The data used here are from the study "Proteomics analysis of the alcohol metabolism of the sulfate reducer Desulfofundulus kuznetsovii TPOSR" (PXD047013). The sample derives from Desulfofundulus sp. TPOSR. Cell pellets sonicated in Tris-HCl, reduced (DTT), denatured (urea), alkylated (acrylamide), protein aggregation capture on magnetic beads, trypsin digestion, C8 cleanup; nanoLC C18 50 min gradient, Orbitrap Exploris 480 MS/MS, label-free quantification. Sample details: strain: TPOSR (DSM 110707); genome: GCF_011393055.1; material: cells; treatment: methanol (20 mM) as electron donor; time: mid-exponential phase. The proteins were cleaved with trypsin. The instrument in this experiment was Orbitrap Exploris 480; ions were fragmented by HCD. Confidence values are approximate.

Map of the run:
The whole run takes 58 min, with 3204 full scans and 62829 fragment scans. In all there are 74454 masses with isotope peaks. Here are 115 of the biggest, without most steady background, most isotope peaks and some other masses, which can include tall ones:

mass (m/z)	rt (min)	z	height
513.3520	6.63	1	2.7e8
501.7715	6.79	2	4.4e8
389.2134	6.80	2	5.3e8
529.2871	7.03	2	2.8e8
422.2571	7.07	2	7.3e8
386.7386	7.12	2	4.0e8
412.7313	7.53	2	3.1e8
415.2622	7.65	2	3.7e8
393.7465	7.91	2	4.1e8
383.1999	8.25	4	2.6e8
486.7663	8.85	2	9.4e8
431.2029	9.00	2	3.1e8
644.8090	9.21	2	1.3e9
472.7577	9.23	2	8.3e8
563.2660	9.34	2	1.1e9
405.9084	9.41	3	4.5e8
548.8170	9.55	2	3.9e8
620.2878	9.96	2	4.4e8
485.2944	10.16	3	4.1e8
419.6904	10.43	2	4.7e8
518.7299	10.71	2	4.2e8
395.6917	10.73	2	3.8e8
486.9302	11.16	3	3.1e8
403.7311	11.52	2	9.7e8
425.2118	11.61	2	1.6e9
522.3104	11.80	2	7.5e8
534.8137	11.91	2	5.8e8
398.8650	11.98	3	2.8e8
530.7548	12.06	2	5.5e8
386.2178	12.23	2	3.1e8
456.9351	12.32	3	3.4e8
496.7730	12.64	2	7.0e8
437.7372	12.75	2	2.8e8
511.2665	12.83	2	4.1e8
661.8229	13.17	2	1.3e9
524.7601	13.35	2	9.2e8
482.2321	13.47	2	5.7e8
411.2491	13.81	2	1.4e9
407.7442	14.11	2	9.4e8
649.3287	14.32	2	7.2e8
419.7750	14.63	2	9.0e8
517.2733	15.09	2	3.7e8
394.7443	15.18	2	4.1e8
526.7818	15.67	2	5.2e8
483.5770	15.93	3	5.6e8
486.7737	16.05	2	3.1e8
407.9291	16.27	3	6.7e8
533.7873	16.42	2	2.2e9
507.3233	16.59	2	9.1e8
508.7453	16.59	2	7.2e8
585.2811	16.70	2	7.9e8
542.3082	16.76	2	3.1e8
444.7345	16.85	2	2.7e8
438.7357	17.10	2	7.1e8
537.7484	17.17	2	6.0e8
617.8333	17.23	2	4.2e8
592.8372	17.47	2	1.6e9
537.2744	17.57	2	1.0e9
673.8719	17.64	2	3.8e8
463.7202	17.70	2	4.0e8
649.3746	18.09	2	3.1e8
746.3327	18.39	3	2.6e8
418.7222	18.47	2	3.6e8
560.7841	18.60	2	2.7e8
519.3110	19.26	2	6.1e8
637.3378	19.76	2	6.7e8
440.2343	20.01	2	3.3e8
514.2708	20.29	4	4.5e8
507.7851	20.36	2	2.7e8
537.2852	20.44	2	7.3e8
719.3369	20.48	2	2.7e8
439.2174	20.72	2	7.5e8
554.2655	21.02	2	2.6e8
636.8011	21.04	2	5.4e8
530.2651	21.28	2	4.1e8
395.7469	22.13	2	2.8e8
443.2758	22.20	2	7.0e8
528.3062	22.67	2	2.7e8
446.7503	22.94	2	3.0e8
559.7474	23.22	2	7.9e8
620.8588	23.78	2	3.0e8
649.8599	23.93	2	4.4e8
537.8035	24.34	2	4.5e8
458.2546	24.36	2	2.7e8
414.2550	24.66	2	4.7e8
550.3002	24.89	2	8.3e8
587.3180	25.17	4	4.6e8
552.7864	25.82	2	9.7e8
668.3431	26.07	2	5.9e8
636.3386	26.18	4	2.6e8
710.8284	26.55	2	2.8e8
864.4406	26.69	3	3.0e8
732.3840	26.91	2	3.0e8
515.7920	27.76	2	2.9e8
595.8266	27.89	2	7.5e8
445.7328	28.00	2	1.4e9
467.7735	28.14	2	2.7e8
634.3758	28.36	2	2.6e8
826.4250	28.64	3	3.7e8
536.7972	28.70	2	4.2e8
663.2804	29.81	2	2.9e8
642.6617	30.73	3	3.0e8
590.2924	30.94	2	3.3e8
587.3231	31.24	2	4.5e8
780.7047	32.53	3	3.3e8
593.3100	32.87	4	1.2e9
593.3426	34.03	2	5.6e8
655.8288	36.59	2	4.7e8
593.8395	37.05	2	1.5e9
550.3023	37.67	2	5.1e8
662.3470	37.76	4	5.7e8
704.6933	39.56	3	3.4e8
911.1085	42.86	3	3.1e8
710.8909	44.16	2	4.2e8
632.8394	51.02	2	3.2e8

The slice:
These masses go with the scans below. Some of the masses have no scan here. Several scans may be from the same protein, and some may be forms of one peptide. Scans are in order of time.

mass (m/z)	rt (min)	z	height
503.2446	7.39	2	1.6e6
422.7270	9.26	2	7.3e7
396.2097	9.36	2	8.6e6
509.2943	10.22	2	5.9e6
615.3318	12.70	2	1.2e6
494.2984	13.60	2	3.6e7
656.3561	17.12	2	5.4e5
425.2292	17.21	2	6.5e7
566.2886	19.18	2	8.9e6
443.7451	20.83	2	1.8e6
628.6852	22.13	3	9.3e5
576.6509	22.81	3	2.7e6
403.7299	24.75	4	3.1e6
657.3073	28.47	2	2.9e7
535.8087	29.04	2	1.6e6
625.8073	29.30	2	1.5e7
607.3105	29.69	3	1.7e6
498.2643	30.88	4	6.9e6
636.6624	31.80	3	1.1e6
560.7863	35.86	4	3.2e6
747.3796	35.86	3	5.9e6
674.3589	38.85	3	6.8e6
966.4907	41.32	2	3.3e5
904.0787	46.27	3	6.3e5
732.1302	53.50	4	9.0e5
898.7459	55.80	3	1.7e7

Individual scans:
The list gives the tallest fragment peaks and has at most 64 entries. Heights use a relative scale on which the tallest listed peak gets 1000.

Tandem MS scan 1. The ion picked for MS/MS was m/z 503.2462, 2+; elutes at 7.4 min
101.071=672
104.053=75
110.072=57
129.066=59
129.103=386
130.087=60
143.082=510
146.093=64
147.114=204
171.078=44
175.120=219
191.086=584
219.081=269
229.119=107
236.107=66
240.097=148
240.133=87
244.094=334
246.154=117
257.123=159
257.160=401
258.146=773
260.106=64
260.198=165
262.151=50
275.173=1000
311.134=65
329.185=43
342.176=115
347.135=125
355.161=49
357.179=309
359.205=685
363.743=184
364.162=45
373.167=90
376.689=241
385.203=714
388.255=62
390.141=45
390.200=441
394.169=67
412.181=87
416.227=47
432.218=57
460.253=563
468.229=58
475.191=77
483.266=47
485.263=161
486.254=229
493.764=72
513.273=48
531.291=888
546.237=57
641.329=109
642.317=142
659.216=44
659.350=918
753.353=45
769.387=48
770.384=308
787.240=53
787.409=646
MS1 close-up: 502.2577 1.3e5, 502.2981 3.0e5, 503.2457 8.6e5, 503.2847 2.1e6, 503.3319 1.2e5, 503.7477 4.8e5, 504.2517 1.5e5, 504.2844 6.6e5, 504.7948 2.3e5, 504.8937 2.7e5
Potential peptides:
- SMQQATPSR (0.99)
From: Fructose-1,6-bisphosphate aldolase/phosphatase (fbp, A0A1M6EZI1, Desulfofundulus thermosubterraneus)
Fragment assignments:
y6: 659.350
y5: 531.291
y7-H2O++: 385.203
y3: 359.205
imm. Q: 101.071
y7: 787.409
a2: 191.086
y4: 460.253
ATPS internal: 357.179
y7-NH3: 770.384
b2: 219.081
y1: 175.120
QQ internal: 257.123
y3-NH3: 342.176
imm. M: 104.053
MQ internal: 260.106
b5: 546.237
y2: 262.151

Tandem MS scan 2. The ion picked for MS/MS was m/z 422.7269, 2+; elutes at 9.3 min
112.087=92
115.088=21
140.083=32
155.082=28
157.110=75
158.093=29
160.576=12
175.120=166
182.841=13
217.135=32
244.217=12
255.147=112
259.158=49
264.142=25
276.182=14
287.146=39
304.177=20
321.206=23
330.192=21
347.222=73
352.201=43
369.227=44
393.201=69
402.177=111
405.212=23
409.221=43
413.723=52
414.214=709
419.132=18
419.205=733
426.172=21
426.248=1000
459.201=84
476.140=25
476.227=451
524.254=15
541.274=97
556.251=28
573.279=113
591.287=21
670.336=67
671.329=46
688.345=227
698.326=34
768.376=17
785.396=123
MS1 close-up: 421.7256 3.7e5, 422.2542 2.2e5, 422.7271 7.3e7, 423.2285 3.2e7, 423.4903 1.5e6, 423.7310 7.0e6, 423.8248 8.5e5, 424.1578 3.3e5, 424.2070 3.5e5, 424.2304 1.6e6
Potential peptides:
- RFDGPPR (0.99)
From: Fructose-1,6-bisphosphate aldolase/phosphatase (fbp, A0A1M6EZI1, Desulfofundulus thermosubterraneus)
Fragment assignments:
y4: 426.248
b3: 419.205
parent-NH3++: 414.214
b4: 476.227
y6: 688.345
y1: 175.120
b5: 573.279
y2-NH3: 255.147
b3-NH3: 402.177
y5: 541.274
imm. R-NH3: 112.087
b4-NH3: 459.201
y1-H2O: 157.110
b6: 670.336
parent-H2O++: 413.723
y3: 369.227
y4-NH3: 409.221
y3-NH3: 352.201
b5++: 287.146
y1-NH3: 158.093
b5-NH3: 556.251
GP internal: 155.082
b2: 304.177
y5-NH3: 524.254
a2: 276.182

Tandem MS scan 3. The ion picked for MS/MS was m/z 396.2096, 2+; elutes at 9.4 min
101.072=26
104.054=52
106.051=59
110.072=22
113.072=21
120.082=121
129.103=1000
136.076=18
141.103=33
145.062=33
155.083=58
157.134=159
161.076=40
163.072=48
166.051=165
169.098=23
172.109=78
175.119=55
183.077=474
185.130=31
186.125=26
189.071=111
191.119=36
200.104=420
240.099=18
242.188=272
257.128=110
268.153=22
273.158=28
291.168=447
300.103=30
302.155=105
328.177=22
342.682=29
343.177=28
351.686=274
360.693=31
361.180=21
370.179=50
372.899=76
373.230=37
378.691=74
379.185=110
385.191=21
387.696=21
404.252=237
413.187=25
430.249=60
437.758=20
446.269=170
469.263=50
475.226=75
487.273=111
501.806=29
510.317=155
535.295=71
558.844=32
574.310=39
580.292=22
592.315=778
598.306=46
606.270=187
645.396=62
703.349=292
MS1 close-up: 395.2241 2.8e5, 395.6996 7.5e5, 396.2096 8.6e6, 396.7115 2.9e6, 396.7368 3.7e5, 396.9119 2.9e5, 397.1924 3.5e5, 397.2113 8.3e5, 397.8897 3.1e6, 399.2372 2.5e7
Potential peptides:
- AQGMLKGS (0.99)
From: Fructose-1,6-bisphosphate aldolase/phosphatase (fbp, A0A1M6EZI1, Desulfofundulus thermosubterraneus)
Fragment assignments:
y6: 592.315
b2-NH3: 183.077
y3: 291.168
b2: 200.104
y7-NH3: 703.349
y7-H2O++: 351.686
LK internal: 242.188
y4: 404.252
GM internal: 189.071
b3: 257.128
GML internal: 302.155
a2: 172.109
y5: 535.295
GMLK internal: 430.249
y1: 106.051
imm. M: 104.054
y2: 163.072
GM-CO internal: 161.076
y6-H2O: 574.310
MLK internal: 373.230
y2-H2O: 145.062
y7++: 360.693
y3-H2O: 273.158
imm. Q: 101.072
KG internal: 186.125
y5++: 268.153
parent-NH3++: 387.696
b3-NH3: 240.099

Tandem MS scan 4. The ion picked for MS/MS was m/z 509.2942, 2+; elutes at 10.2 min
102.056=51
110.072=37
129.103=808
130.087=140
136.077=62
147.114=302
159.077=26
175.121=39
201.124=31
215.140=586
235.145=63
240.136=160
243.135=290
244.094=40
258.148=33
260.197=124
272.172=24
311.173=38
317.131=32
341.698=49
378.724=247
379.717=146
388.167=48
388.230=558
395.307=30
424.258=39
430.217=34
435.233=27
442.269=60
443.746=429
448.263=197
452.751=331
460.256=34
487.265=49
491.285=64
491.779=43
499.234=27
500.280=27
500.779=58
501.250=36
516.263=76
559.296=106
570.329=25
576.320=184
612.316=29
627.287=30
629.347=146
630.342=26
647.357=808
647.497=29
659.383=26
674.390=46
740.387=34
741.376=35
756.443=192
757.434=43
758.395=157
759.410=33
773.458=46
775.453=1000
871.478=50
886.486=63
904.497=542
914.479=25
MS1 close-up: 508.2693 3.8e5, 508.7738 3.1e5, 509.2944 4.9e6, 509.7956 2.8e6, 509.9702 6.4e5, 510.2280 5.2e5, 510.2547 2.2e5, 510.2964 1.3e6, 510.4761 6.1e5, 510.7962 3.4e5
Potential peptides:
- IEKAQGMLK (0.99)
From: Fructose-1,6-bisphosphate aldolase/phosphatase (fbp, A0A1M6EZI1, Desulfofundulus thermosubterraneus)
Fragment assignments:
y7: 775.453
y1-H2O: 129.103
y6: 647.357
a2: 215.140
y7++: 388.230
y8: 904.497
y8-H2O++: 443.746
y8++: 452.751
y1: 147.114
b2: 243.135
y4: 448.263
y5: 576.320
EK-H2O internal: 240.136
b7: 758.395
y7-NH3++: 379.717
y1-NH3: 130.087
y2: 260.197
y5-NH3: 559.296
y8-H2O: 886.486
b4: 442.269
parent-NH3++: 500.779
imm. E: 102.056
b8: 871.478
AQGM internal: 388.167
b4-H2O: 424.258
QGML internal: 430.217
b7-H2O: 740.387
EK internal: 258.148
QGM internal: 317.131
b5: 570.329

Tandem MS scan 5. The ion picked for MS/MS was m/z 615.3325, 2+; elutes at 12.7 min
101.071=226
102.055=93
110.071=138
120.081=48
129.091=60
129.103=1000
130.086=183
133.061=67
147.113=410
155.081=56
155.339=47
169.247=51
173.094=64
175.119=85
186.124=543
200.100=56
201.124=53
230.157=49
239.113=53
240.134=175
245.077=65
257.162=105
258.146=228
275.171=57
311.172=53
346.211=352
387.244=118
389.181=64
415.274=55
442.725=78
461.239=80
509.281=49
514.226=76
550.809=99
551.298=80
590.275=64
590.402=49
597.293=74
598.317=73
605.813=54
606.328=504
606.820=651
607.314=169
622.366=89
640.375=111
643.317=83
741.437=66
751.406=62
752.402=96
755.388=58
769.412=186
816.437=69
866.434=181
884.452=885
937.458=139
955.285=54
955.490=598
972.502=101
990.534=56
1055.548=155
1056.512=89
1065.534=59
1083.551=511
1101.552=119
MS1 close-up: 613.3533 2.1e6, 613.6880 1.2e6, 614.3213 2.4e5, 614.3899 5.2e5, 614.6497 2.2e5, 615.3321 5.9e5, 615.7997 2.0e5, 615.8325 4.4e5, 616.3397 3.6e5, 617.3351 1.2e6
Potential peptides:
- EAGRLLEDAQK (0.99)
From: ATPase (SAMN02745219_02880, A0A1M6KGH9, Desulfofundulus thermosubterraneus)
Fragment assignments:
y1-H2O: 129.103
b8: 884.452
parent-NH3++: 606.820
b9: 955.490
b10: 1083.551
parent-H2O++: 606.328
y1: 147.113
y3: 346.211
y2-NH3: 258.146
imm. Q: 101.071
b7: 769.412
y1-NH3: 130.086
b8-H2O: 866.434
a10: 1055.548
b9-H2O: 937.458
b6: 640.375
y2-H2O: 257.162
y10++: 550.809
b7-NH3: 752.402
a1: 102.055
b6-H2O: 622.366
y4: 461.239
b8++: 442.725
y7: 816.437
ED internal: 245.077
a2: 173.094
y5: 590.275
b7-H2O: 751.406
b10-H2O: 1065.534
y2: 275.171
b5-H2O: 509.281

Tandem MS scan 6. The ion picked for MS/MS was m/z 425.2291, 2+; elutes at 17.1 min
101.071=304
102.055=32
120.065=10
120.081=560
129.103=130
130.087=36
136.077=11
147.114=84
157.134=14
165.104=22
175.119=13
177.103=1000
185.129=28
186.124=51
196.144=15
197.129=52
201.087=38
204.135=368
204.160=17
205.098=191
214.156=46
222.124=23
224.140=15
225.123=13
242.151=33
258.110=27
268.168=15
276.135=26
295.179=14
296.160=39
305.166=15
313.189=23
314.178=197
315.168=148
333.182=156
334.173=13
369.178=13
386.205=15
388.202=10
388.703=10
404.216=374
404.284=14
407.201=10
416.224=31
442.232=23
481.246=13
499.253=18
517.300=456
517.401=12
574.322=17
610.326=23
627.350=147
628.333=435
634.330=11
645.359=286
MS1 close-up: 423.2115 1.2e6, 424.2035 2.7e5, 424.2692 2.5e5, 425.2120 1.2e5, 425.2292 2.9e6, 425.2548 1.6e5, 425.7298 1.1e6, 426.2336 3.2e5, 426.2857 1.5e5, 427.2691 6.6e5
Potential peptides:
- GFQLAEGK (0.99)
From: Fructose-1,6-bisphosphate aldolase/phosphatase (fbp, A0A1M6EZI1, Desulfofundulus thermosubterraneus)
Fragment assignments:
a2: 177.103
imm. F: 120.081
y5: 517.300
y6-NH3: 628.333
y4: 404.216
y2: 204.135
imm. Q: 101.071
y6: 645.359
y6-H2O++: 314.178
b2: 205.098
y3: 333.182
y3-H2O: 315.168
y6-H2O: 627.350
y1-H2O: 129.103
y1: 147.114
y2-H2O: 186.124
QL-CO internal: 214.156
AE internal: 201.087
y1-NH3: 130.087
QL internal: 242.151
imm. E: 102.055
parent-H2O++: 416.224
LA internal: 185.129
AEG internal: 258.110
FQ internal: 276.135
QLA internal: 313.189
QLAE internal: 442.232
y4-H2O: 386.205
a3: 305.166
LA-CO internal: 157.134
y7-NH3++ 13C: 388.703
y7-NH3++: 388.202

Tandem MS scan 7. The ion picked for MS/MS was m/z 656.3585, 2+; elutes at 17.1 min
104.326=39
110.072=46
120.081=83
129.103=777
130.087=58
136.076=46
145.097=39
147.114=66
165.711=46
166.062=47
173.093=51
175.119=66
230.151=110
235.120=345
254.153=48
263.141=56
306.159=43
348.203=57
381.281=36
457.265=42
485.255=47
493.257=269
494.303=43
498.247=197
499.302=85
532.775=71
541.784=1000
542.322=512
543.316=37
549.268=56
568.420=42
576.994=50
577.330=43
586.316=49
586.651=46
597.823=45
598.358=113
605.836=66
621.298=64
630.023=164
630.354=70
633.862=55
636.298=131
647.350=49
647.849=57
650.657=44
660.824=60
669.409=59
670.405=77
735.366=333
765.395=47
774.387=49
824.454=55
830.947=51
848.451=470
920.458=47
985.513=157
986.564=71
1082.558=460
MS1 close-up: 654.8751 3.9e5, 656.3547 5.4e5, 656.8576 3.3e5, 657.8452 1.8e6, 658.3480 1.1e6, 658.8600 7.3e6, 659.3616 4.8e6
Potential peptides:
- TKPHLVSGWMR (0.99)
From: Fructose-1,6-bisphosphate aldolase/phosphatase (fbp, A0A1M6EZI1, Desulfofundulus thermosubterraneus)
Fragment assignments:
y9++: 541.784
y7: 848.451
y9: 1082.558
PH internal: 235.120
y6: 735.366
y8++: 493.257
y8: 985.513
y5: 636.298
b2: 230.151
y9-H2O++: 532.775
y10++: 605.836
y1: 175.119
PHL internal: 348.203
parent-NH3++: 647.849
y4: 549.268
parent-H2O++: 647.350
imm. H: 110.072
y2: 306.159

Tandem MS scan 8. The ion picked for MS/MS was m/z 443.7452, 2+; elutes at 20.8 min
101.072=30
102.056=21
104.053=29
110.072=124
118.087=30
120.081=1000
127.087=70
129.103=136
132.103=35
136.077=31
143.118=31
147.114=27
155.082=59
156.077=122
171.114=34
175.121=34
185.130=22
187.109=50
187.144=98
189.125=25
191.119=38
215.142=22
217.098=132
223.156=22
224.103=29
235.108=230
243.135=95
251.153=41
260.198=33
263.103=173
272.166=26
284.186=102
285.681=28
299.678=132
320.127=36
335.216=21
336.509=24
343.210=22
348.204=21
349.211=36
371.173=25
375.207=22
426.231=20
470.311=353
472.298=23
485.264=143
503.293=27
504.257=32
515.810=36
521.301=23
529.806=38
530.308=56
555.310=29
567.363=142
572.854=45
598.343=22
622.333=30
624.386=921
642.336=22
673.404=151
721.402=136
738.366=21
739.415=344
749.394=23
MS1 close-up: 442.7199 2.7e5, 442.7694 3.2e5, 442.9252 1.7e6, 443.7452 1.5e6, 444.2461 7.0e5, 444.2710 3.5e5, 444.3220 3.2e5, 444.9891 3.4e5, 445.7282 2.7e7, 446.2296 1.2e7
Potential peptides:
- FDGPPRVV (0.98)
From: Fructose-1,6-bisphosphate aldolase/phosphatase (fbp, A0A1M6EZI1, Desulfofundulus thermosubterraneus)
Fragment assignments:
imm. F: 120.081
y6: 624.386
y4: 470.311
y7: 739.415
a2: 235.108
b2: 263.103
y5: 567.363
y7-H2O: 721.402
y5++: 284.186
GP-CO internal: 127.087
GP internal: 155.082
b3: 320.127
y1: 118.087

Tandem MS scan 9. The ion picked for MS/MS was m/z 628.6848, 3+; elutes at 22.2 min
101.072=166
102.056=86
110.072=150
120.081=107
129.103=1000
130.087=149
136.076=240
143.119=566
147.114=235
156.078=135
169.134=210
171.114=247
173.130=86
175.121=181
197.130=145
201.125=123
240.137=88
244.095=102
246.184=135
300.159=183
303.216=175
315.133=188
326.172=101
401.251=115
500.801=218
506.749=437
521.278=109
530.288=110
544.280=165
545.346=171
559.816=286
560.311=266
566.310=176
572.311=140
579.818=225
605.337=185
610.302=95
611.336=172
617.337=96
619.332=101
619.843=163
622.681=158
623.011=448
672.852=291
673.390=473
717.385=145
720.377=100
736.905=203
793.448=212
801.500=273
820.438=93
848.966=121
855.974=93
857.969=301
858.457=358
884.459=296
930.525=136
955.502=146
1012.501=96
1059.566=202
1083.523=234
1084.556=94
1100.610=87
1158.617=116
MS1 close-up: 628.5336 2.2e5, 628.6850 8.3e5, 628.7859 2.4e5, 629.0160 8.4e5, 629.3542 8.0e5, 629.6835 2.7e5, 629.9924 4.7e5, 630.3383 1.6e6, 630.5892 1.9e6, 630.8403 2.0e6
Compared with scan 5, this peptide measures about 654.38 Da heavier. Shared peaks include that scan's b8 and b9. Moved by the same mass: that scan's y1 to 801.500 (y6 here).
Potential peptides:
- EAGRLLEDAQKQLEKR (0.90)
From: ATPase (SAMN02745219_02880, A0A1M6KGH9, Desulfofundulus thermosubterraneus)
Fragment assignments:
y5: 673.390
parent-NH3+++: 623.011
b8: 884.459
y6: 801.500
y8++: 500.801
DAQ internal: 315.133
y1: 175.121
y2: 303.216
y4: 545.346
imm. Q: 101.072
parent-H2O+++: 622.681
b9: 955.502
y6++: 401.251
a1: 102.056

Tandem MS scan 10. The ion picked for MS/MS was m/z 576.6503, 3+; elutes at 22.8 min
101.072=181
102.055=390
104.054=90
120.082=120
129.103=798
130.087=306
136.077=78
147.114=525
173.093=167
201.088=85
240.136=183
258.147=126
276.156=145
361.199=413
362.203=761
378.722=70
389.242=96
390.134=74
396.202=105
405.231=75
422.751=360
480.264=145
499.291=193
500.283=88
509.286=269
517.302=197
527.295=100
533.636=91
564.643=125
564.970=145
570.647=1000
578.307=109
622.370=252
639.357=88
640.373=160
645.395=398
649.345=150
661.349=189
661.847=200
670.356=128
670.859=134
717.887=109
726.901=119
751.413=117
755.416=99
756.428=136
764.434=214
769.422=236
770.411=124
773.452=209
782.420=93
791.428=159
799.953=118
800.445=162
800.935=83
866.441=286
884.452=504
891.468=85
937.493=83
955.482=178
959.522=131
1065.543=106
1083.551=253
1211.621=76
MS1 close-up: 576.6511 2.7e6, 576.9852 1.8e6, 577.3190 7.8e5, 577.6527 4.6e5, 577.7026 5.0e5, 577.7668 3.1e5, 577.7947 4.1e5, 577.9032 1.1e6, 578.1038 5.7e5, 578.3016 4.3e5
Compared with scan 9, this peptide measures about 156.10 Da lighter. The peaks in common include scan 9's b8 and b9. Shifted by that mass, divided by the ion's charge: that scan's y2 to 147.114 (y1 here), y4 to 389.242 (y3 here), y6 to 645.395 (y5 here), y8++ to 422.751 (y7++ here).
Potential peptides:
- EAGRLLEDAQKQLEK (0.99)
From: ATPase (SAMN02745219_02880, A0A1M6KGH9, Desulfofundulus thermosubterraneus)
Fragment assignments:
parent-H2O+++: 570.647
y1-H2O: 129.103
y1: 147.114
b8: 884.452
y5: 645.395
a1: 102.055
y7++: 422.751
y1-NH3: 130.087
b8-H2O: 866.441
b5-H2O: 509.286
b10: 1083.551
b6-H2O: 622.370
b7: 769.422
y13++: 764.434
y6: 773.452
b12-NH3++: 661.847
y4: 517.302
y4-H2O: 499.291
b12-H2O++: 661.349
imm. Q: 101.072
b9: 955.482
a2: 173.093
b6: 640.373
b14++: 791.428
y2: 276.156
y8++: 480.264
y6-NH3: 756.428
b12++ 13C: 670.859
y8: 959.522
b12++: 670.356
y2-H2O: 258.147
b13++: 726.901
y14++: 799.953
b7-H2O: 751.413
b13-H2O++: 717.887
b10-H2O: 1065.543
b4-H2O: 396.202
b5: 527.295
y13-H2O++: 755.416
y3: 389.242
b14-H2O++: 782.420
y14+++: 533.636
y4-NH3: 500.283
b2: 201.088
b9-H2O: 937.493
y6-NH3++: 378.722

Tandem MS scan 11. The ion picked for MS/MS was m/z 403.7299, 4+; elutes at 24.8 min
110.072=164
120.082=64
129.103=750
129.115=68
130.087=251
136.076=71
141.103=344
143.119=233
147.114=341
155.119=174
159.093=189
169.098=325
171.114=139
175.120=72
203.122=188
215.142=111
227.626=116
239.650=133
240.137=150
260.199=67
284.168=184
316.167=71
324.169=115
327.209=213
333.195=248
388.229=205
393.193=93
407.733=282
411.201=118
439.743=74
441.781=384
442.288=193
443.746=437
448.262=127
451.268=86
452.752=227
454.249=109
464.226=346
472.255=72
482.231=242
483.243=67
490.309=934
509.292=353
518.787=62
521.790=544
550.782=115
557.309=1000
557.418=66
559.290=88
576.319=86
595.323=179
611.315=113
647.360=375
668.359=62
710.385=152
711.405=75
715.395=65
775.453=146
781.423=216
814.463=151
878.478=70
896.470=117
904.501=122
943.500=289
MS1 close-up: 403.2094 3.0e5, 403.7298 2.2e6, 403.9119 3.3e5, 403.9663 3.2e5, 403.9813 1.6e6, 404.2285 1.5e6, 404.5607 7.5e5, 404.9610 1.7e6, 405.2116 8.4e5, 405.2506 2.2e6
Relative to scan 4, this peptide measures about 594.32 Da heavier. Recurring here: that scan's y2, y4, y5, y6, y7, y7++, y8 and y8++.
Potential peptides:
- SVHSALIEKAQGMLK (0.99)
From: Fructose-1,6-bisphosphate aldolase/phosphatase (fbp, A0A1M6EZI1, Desulfofundulus thermosubterraneus)
Fragment assignments:
y1-H2O: 129.103
y8-H2O++: 443.746
y6: 647.360
y9++: 509.292
b5-H2O: 464.226
y1: 147.114
b2-H2O: 169.098
y1-NH3: 130.087
b5: 482.231
y8++: 452.752
y7++: 388.229
b6: 595.323
imm. H: 110.072
y7: 775.453
y4: 448.262
y8: 904.501
b4: 411.201
b3: 324.169
b4-H2O: 393.193
y5-NH3: 559.290
y5: 576.319
y2: 260.199

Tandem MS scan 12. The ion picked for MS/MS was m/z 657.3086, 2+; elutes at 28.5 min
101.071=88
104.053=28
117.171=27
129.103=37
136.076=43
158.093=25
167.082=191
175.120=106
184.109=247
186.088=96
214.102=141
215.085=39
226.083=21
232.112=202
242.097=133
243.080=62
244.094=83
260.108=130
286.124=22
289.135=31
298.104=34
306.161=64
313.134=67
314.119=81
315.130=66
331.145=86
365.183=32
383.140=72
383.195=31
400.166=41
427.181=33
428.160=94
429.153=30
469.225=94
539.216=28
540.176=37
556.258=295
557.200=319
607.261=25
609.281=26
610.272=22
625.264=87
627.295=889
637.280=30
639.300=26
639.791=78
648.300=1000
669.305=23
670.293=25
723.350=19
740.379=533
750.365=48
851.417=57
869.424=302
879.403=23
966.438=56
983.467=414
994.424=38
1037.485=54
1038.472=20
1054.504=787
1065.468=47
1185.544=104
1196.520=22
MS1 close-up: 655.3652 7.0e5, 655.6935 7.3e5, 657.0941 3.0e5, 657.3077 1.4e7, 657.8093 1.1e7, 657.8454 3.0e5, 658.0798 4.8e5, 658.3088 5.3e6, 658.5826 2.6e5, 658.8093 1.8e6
Potential peptides:
- QMANEIASYMR (0.99)
From: Fructose-1,6-bisphosphate aldolase/phosphatase (fbp, A0A1M6EZI1, Desulfofundulus thermosubterraneus)
Fragment assignments:
parent-H2O++: 648.300
y5: 627.295
y9: 1054.504
y6: 740.379
y8: 983.467
b5-NH3: 557.200
y7: 869.424
y4: 556.258
a2: 232.112
b2-H2O: 242.097
b2: 260.108
y1: 175.120
y10: 1185.544
AN internal: 186.088
b4-NH3: 428.160
y3: 469.225
a1: 101.071
b3: 331.145
NE internal: 244.094
b3-NH3: 314.119
b3-H2O: 313.134
ANE internal: 315.130
y2: 306.161
b2-NH3: 243.080
y7-H2O: 851.417
y8-NH3: 966.438
y9-NH3: 1037.485
imm. Y: 136.076
b4-H2O: 427.181
y2-NH3: 289.135
imm. M: 104.053
y5-H2O: 609.281
b6-NH3: 670.293
y1-NH3: 158.093
b6-H2O: 669.305
y5-NH3: 610.272
NE-H2O internal: 226.083
y6-NH3: 723.350

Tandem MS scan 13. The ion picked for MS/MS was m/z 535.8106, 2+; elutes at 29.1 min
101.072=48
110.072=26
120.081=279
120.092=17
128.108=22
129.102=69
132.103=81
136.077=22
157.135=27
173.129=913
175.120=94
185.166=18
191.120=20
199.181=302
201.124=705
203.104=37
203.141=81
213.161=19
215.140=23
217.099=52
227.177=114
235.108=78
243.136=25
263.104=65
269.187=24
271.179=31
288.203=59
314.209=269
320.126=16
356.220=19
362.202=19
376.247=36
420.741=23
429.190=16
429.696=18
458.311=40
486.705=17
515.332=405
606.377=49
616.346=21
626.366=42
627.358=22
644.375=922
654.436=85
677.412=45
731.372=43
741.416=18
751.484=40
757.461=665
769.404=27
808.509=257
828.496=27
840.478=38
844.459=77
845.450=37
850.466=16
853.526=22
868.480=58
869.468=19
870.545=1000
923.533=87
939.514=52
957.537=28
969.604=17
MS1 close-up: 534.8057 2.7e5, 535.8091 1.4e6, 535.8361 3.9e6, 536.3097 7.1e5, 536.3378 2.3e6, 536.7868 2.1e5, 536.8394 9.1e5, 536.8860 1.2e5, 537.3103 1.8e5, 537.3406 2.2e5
Compared with scan 8, this peptide measures about 184.13 Da heavier. The peaks in common include scan 8's b2 and b3. Moved by the same mass, divided by the ion's charge: scan 8's y4 to 654.436 (y6 here), y5 to 751.484 (y7 here), y5++ to 376.247 (y7++ here), y6 to 808.509 (y8 here), y7 to 923.533 (y9 here).
Potential peptides:
- FDGPPRVVAL (0.80)
From: Fructose-1,6-bisphosphate aldolase/phosphatase (fbp, A0A1M6EZI1, Desulfofundulus thermosubterraneus), if the peptide is right
Fragment assignments:
imm. F: 120.081
y8: 808.509
y9: 923.533
y6: 654.436
y2: 203.141
y1: 132.103
a2: 235.108
b2: 263.104
b8: 868.480
b9: 939.514
y7: 751.484
a8: 840.478
y7++: 376.247
b7: 769.404
b3: 320.126
b8-H2O: 850.466

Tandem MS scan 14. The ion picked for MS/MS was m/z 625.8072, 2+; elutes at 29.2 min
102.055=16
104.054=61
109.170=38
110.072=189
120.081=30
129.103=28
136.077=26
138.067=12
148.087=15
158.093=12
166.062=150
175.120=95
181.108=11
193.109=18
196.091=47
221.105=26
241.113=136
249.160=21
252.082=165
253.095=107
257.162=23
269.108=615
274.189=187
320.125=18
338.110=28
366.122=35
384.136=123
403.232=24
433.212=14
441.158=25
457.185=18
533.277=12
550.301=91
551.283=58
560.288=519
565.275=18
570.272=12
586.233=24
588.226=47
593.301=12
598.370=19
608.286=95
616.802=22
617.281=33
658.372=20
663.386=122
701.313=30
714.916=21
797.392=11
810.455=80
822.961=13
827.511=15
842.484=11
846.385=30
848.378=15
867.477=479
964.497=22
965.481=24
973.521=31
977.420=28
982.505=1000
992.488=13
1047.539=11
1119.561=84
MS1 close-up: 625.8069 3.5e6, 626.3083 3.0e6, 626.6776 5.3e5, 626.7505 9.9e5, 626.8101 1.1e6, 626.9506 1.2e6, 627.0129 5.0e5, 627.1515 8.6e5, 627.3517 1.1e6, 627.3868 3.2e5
Potential peptides:
- MHDGFLFEVR (0.50)
- MHDGFIFEVR (0.50)
These differ only by I and L, which have the same mass.
From: Fructose-1,6-bisphosphate aldolase/phosphatase (fbp, A0A1M6EZI1, Desulfofundulus thermosubterraneus)
Fragment assignments, taking the likeliest candidate:
y8: 982.505
b2: 269.108
y9++: 560.288
y7: 867.477
imm. H: 110.072
y2: 274.189
a2: 241.113
b3: 384.136
y5: 663.386
HD internal: 253.095
y1: 175.120
y4: 550.301
y9: 1119.561
y6: 810.455
imm. M: 104.054
y9-H2O++: 551.283
b5: 588.226
b3-H2O: 366.122
imm. F: 120.081
b6: 701.313
b8: 977.420
b4: 441.158
y3: 403.232
y8-NH3: 965.481
y2-NH3: 257.162
y8-H2O: 964.497
parent-H2O++: 616.802
DGF internal: 320.125
HDGF internal: 457.185
imm. E: 102.055
b7: 848.378
DGFL internal: 433.212
y1-NH3: 158.093
y4-NH3: 533.277

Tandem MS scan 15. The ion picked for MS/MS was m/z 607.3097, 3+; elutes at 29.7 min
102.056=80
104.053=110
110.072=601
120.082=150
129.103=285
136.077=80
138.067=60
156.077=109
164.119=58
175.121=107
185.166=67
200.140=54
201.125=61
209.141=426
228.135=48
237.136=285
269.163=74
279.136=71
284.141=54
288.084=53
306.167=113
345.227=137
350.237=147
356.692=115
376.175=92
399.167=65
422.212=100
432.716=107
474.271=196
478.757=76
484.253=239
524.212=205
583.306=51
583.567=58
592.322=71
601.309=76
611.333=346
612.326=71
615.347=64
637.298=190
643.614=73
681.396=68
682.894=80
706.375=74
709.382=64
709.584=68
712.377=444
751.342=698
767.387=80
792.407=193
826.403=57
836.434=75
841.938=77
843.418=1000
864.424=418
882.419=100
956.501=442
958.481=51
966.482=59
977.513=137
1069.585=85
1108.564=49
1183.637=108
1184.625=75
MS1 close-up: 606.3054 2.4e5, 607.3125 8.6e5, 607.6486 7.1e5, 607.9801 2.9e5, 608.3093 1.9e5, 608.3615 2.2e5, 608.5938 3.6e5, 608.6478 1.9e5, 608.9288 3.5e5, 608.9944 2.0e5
Potential peptides:
- HVGDDINLIMTHELGR (0.99)
From: Fructose-1,6-bisphosphate aldolase/phosphatase (fbp, A0A1M6EZI1, Desulfofundulus thermosubterraneus)
Fragment assignments:
y7: 843.418
b7: 751.342
imm. H: 110.072
y6: 712.377
y8: 956.501
a2: 209.141
b8: 864.424
y5: 611.333
b2: 237.136
b5: 524.212
y4: 474.271
y14++: 792.407
b6: 637.298
b9: 977.513
y3: 345.227
y6++: 356.692
y5++: 306.167
imm. M: 104.053
y10: 1183.637
b8++: 432.716
y1: 175.121
y7++: 422.212
b7++: 376.175
y9: 1069.585
imm. E: 102.056
y15++: 841.938
parent-H2O+++: 601.309
y8++: 478.757
a8: 836.434
y12++: 706.375
y10++: 592.322
y7-NH3: 826.403
IN-CO internal: 200.140
GDD internal: 288.084
b10: 1108.564
IN internal: 228.135

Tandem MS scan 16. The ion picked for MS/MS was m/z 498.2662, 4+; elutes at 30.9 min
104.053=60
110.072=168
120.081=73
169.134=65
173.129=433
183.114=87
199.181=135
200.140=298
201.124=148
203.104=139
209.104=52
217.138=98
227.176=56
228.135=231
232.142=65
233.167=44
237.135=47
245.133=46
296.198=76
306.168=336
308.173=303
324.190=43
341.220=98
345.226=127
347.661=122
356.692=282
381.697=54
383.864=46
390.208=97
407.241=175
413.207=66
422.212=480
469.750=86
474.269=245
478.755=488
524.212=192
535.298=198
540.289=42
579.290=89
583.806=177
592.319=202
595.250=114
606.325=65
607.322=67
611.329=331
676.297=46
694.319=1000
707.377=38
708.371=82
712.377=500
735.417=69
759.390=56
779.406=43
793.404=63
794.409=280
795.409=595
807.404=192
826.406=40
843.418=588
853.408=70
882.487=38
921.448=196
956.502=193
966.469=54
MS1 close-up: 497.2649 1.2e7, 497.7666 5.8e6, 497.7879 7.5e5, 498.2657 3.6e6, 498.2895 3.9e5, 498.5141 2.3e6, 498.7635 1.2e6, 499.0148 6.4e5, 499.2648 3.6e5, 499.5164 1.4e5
Against scan 15, the neutral mass is about 170.13 Da heavier. Shared peaks include that scan's y5++, y6, y6++, y7, y7++, y8, y8++ and y10++.
Potential peptides:
- VAHVGDDINLIMTHELGR (0.90)
From: Fructose-1,6-bisphosphate aldolase/phosphatase (fbp, A0A1M6EZI1, Desulfofundulus thermosubterraneus)
Fragment assignments:
b7: 694.319
y7: 843.418
y6: 712.377
y8++: 478.755
y7++: 422.212
y5++: 306.168
y5: 611.329
b3: 308.173
IN-CO internal: 200.140
y6++: 356.692
y4: 474.269
IN internal: 228.135
y10++: 592.319
y9++: 535.298
b9: 921.448
y8: 956.502
b8: 807.404
y10-NH3++: 583.806
b4: 407.241
imm. H: 110.072
LI-CO internal: 199.181
y3: 345.226
b7++: 347.661
INL internal: 341.220
IM-CO internal: 217.138
b6: 579.290
y8-H2O++: 469.750
y7-H2O++: 413.207
y2: 232.142
imm. M: 104.053
LI internal: 227.176
AH internal: 209.104
HV internal: 237.135
IM internal: 245.133
a8: 779.406

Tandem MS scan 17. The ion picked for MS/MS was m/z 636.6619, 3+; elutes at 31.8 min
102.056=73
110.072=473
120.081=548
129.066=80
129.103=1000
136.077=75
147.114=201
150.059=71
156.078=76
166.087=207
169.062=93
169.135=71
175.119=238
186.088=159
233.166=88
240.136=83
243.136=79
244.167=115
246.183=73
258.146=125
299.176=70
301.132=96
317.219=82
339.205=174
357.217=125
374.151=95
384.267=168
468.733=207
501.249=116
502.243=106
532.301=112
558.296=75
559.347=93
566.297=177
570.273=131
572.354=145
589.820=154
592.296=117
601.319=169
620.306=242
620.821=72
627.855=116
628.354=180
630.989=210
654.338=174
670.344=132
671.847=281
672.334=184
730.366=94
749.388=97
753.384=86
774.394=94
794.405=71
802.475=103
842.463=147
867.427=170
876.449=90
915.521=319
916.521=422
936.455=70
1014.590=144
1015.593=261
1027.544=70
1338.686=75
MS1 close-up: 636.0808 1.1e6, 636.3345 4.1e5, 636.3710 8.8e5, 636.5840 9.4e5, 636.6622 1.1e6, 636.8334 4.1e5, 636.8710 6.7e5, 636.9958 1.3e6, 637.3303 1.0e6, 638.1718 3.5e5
Potential peptides:
- RVMVDEDRLLDYLDR (0.99)
From: ATPase (SAMN02745219_02880, A0A1M6KGH9, Desulfofundulus thermosubterraneus)
Fragment assignments:
b2-NH3++: 120.081
b11++: 671.847
y1: 175.119
parent-NH3+++: 630.989
y4: 566.297
y10++: 654.338
b14++: 867.427
b5: 601.319
y9++: 589.820
b8++: 501.249
y8++: 532.301
b6: 730.366
y14++: 876.449
b12++: 753.384
imm. Y: 136.077
imm. E: 102.056
y6: 794.405

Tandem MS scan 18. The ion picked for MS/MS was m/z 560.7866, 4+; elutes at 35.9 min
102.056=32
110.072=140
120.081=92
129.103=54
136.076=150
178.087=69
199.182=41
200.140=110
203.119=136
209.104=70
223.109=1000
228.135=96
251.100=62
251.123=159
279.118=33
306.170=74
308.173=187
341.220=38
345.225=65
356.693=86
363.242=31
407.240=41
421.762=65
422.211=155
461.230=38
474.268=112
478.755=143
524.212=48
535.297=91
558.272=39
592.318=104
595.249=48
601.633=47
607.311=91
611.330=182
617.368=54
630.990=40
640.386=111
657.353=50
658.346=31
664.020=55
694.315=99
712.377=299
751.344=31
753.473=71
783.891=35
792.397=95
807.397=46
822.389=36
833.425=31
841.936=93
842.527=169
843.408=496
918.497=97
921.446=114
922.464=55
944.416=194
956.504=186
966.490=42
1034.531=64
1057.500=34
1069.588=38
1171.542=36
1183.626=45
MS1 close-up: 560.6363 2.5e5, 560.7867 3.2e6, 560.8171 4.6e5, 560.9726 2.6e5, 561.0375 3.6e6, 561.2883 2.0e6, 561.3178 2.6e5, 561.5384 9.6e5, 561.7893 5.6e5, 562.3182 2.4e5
Compared with scan 16, this peptide measures about 250.08 Da heavier. Recurring here: that scan's y6, y6++, y7, y7++, y8, y8++, y9++ and y10++. Shifted by that mass: that scan's b7 to 944.416 (b9 here), b8 to 1057.500 (b10 here), b9 to 1171.542 (b11 here).
Potential peptides:
- SYVAHVGDDINLIMTHELGR (0.99)
From: Fructose-1,6-bisphosphate aldolase/phosphatase (fbp, A0A1M6EZI1, Desulfofundulus thermosubterraneus)
Fragment assignments:
a2: 223.109
y7: 843.408
y6: 712.377
b9: 944.416
VAH internal: 308.173
y8: 956.504
y5: 611.330
y7++: 422.211
imm. Y: 136.076
y8++: 478.755
imm. H: 110.072
y4: 474.268
IN-CO internal: 200.140
y10++: 592.318
IN internal: 228.135
y14++: 792.397
y15++: 841.936
y9++: 535.297
y16+++: 607.311
y6++: 356.693
y5++: 306.170
AH internal: 209.104
y3: 345.225
b2: 251.100
y18+++: 664.020
y10: 1183.626
VAHV internal: 407.240
y17+++: 630.990
b5: 558.272
y9: 1069.588
INL internal: 341.220
b11: 1171.542
y14-NH3++: 783.891
b10: 1057.500
imm. E: 102.056
y15-NH3++: 833.425

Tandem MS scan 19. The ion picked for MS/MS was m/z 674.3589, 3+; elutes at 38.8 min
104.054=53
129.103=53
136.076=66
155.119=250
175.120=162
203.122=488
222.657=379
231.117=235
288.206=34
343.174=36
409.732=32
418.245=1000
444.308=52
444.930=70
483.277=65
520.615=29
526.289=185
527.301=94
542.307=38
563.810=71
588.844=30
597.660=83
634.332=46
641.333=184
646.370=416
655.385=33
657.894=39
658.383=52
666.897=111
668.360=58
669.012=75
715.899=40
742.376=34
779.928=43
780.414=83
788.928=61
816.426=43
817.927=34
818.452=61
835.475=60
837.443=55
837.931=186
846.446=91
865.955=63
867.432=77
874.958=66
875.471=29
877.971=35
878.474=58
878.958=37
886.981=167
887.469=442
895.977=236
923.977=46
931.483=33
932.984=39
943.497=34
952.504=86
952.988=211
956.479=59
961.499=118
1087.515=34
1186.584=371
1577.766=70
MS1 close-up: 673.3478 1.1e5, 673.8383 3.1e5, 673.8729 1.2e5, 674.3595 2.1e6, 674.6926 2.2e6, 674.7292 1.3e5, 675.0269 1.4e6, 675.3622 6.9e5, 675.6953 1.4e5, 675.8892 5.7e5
Potential peptides:
- VMVDEDRLLDYLDRIR (0.99)
From: ATPase (SAMN02745219_02880, A0A1M6KGH9, Desulfofundulus thermosubterraneus)
Fragment assignments:
y6++: 418.245
a2: 203.122
y14-NH3++: 887.469
y3++: 222.657
b10: 1186.584
y14++: 895.977
b2: 231.117
y15-NH3++: 952.988
y13-NH3++: 837.931
y15+++: 641.333
y14-H2O++: 886.981
y1: 175.120
y15++: 961.499
y10++: 666.897
y13++: 846.446
y15-H2O++: 952.504
y12-NH3++: 780.414
b14++: 867.432
b13: 1577.766
imm. Y: 136.076
y6-NH3: 818.452
y12++: 788.928
y6: 835.475
parent-H2O+++: 668.360
y13-H2O++: 837.443
imm. M: 104.054
y3: 444.308
y10-NH3++: 658.383
b15++: 923.977
y12-H2O++: 779.928
y11-NH3++: 715.899
y10-H2O++: 657.894
y4-NH3: 542.307
y2: 288.206
y5-NH3: 655.385
y6-NH3++: 409.732
y9++: 588.844

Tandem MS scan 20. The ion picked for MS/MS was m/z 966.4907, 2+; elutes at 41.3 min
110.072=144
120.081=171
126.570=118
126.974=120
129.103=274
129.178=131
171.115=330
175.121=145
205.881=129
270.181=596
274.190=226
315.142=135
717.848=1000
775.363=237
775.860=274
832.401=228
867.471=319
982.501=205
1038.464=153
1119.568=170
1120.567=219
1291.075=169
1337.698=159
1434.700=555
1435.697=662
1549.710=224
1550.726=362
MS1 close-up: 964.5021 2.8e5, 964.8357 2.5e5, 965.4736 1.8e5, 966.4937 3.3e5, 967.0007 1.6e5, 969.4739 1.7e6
Potential peptides:
- GLVIDPSMHDGFLFEVR (0.50)
- GLVIDPSMHDGFIFEVR (0.50)
These differ only by I and L, which have the same mass.
From: Fructose-1,6-bisphosphate aldolase/phosphatase (fbp, A0A1M6EZI1, Desulfofundulus thermosubterraneus)
Fragment assignments, taking the likeliest candidate:
y12++: 717.848
y12 13C: 1435.697
b3: 270.181
y12: 1434.700
y13 13C: 1550.726
b2: 171.115
y7: 867.471
y13++ 13C: 775.860
y13++: 775.363
y2: 274.190
y13: 1549.710
y9 13C: 1120.567
y8: 982.501
imm. F: 120.081
y9: 1119.568
y1: 175.121
imm. H: 110.072

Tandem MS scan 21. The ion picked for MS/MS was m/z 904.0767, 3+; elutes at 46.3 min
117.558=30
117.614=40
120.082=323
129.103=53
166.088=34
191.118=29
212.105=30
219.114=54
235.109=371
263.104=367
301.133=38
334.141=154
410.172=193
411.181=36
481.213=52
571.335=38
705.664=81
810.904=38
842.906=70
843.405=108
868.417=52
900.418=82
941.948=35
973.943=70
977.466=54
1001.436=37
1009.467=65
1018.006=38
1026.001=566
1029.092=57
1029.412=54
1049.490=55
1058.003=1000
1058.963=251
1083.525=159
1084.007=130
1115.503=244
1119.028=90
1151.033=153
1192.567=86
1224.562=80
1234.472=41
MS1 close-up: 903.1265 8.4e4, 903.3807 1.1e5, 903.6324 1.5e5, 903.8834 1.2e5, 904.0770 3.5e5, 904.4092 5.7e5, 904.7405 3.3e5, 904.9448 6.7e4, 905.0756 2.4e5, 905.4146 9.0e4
Potential peptides:
- DFFADPAFDQARQM(ox)ANEIASYMR (0.55)
- DFFADPAFDQARQMANEIASYM(ox)R (0.30)
The doubt is over which residue is modified.
From: Fructose-1,6-bisphosphate aldolase/phosphatase (fbp, A0A1M6EZI1, Desulfofundulus thermosubterraneus)
Fragment assignments, taking the likeliest candidate:
y18++: 1058.003
y18-CH4SO++: 1026.001
a2: 235.109
b2: 263.104
imm. F: 120.082
y19++: 1115.503
b3: 410.172
FAD internal: 334.141
y20++: 1151.033
y14++ 13C: 843.405
y20-CH4SO++: 1119.028
y21-CH4SO++: 1192.567
y15++: 900.418
y21++: 1224.562
y16++: 973.943
y14++: 842.906
y17++: 1009.467
y18-NH3++: 1049.490
y17-CH4SO++: 977.466
FA internal: 219.114
b4: 481.213
y15-CH4SO++: 868.417
y14-CH4SO++: 810.904
y16-CH4SO++: 941.948
FA-CO internal: 191.118

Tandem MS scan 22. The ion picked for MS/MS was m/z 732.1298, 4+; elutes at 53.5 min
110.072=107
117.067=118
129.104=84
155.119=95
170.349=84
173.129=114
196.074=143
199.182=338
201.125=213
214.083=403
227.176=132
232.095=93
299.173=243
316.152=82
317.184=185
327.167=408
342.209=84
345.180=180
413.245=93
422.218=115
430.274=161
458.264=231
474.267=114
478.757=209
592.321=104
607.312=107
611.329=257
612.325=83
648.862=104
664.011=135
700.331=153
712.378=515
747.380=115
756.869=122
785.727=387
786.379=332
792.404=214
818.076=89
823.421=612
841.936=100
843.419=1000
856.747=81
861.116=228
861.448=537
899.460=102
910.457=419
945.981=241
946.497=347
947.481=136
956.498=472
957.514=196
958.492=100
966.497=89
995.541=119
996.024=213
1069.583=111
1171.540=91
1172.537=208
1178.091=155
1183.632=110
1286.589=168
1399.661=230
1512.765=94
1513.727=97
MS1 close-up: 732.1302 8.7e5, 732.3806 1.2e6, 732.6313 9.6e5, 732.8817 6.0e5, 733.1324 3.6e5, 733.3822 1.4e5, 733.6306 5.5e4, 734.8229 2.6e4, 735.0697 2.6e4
Relative to scan 18, this peptide measures about 685.37 Da heavier. Shared peaks include scan 18's y8++, y9, y10, y10++, y14++, y15++, y16+++ and y18+++. Moved by the same mass, divided by the ion's charge: scan 18's y5++ to 648.862 (y11++ here).
Potential peptides:
- GSSLLIDSYVAHVGDDINLIMTHELGR (0.99)
From: Fructose-1,6-bisphosphate aldolase/phosphatase (fbp, A0A1M6EZI1, Desulfofundulus thermosubterraneus)
Fragment assignments:
y7: 843.419
y22+++: 823.421
y23+++ 13C: 861.448
y6: 712.378
y8: 956.498
y16++: 910.457
b4-H2O: 327.167
b3-H2O: 214.083
y21+++: 785.727
LL-CO internal: 199.182
y5: 611.329
y17++: 945.981
b5: 458.264
y23+++: 861.116
y14++: 792.404
SL internal: 201.125
y8++: 478.757
a4: 317.184
b4: 345.180
y21++: 1178.091
y18+++: 664.011
LL internal: 227.176
a2: 117.067
y20+++: 747.380
y7++: 422.218
y4: 474.267
SL-CO internal: 173.129
y9: 1069.583
y10: 1183.632
y16+++: 607.312
imm. H: 110.072
y11++: 648.862
y10++: 592.321
y15++: 841.936
b3: 232.095
b23+++: 818.076
IDS internal: 316.152

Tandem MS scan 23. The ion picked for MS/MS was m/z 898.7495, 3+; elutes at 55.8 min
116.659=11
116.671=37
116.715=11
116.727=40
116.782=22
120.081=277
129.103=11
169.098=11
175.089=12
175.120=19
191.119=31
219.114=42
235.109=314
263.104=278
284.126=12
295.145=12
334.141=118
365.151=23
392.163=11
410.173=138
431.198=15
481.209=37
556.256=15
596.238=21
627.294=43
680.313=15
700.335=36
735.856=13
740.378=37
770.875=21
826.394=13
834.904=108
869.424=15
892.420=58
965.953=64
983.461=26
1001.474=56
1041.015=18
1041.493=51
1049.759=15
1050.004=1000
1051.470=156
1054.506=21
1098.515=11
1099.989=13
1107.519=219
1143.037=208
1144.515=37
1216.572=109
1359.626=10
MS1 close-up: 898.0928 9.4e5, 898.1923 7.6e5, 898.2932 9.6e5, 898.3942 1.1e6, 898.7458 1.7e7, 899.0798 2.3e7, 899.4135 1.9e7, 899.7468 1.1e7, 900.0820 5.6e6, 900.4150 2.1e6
Compared with scan 12, this peptide measures about 1380.62 Da heavier. The peaks in common include that scan's y1, y4, y5, y6, y7, y8 and y9.
Potential peptides:
- DFFADPAFDQARQMANEIASYMR (0.99)
From: Fructose-1,6-bisphosphate aldolase/phosphatase (fbp, A0A1M6EZI1, Desulfofundulus thermosubterraneus)
Fragment assignments:
y18++: 1050.004
a2: 235.109
b2: 263.104
imm. F: 120.081
y19++: 1107.519
y20++: 1143.037
b3: 410.173
FAD internal: 334.141
y21++: 1216.572
y14++: 834.904
y16++: 965.953
y15++: 892.420
y17++: 1001.474
y18-NH3++: 1041.493
y5: 627.294
FA internal: 219.114
y6: 740.378
b4: 481.209
FA-CO internal: 191.119
y8: 983.461
y13++: 770.875
b5: 596.238
y9: 1054.506
y1: 175.120
y7: 869.424
FADP internal: 431.198
y4: 556.256
y14-NH3++: 826.394
FF internal: 295.145
ADP internal: 284.126
PA internal: 169.098
y19-H2O++: 1098.515
b3-H2O: 392.163

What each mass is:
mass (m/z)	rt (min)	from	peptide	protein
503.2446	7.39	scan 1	SMQQATPSR	fbp
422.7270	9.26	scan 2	RFDGPPR	fbp
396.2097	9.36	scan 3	AQGMLKGS	fbp
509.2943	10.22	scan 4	IEKAQGMLK	fbp
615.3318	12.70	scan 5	EAGRLLEDAQK	ATPase (A0A1M6KGH9)
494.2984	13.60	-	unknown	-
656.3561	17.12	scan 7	TKPHLVSGWMR	fbp
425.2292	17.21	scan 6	GFQLAEGK	fbp
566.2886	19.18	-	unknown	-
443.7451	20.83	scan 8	FDGPPRVV	fbp
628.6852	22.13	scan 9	EAGRLLEDAQKQLEKR	ATPase (A0A1M6KGH9)
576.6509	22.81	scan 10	EAGRLLEDAQKQLEK	ATPase (A0A1M6KGH9)
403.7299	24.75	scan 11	SVHSALIEKAQGMLK	fbp
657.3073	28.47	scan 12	QMANEIASYMR	fbp
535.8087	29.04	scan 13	FDGPPRVVAL (uncertain)	fbp, if the peptide is right
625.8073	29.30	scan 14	MHDGFLFEVR (I or L uncertain)	fbp
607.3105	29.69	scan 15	HVGDDINLIMTHELGR	fbp
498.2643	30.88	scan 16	VAHVGDDINLIMTHELGR	fbp
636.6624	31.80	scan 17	RVMVDEDRLLDYLDR	ATPase (A0A1M6KGH9)
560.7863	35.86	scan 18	SYVAHVGDDINLIMTHELGR	fbp
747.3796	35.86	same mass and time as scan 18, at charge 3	SYVAHVGDDINLIMTHELGR	fbp
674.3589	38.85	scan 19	VMVDEDRLLDYLDRIR	ATPase (A0A1M6KGH9)
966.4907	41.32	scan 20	GLVIDPSMHDGFLFEVR (I or L uncertain)	fbp
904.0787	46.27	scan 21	DFFADPAFDQARQM(ox)ANEIASYMR (site uncertain)	fbp
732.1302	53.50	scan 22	GSSLLIDSYVAHVGDDINLIMTHELGR	fbp
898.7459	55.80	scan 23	DFFADPAFDQARQMANEIASYMR	fbp

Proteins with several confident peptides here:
- Scans 1, 2, 3, 4, 6, 7, 8, 11, 12, 14, 15, 16, 18, 20, 21, 22 and 23: 16 peptides of Fructose-1,6-bisphosphate aldolase/phosphatase (fbp, A0A1M6EZI1, Desulfofundulus thermosubterraneus). These scans cover residues 22-63, 153-169, 254-264, 275-291, 294-301 and 307-329 of its 364 residues. Scan 13 may belong here too.
- Scans 5, 9, 10, 17 and 19: 5 peptides of ATPase (SAMN02745219_02880, A0A1M6KGH9, Desulfofundulus thermosubterraneus). These scans cover residues 25-41 and 68-83 of its 160 residues.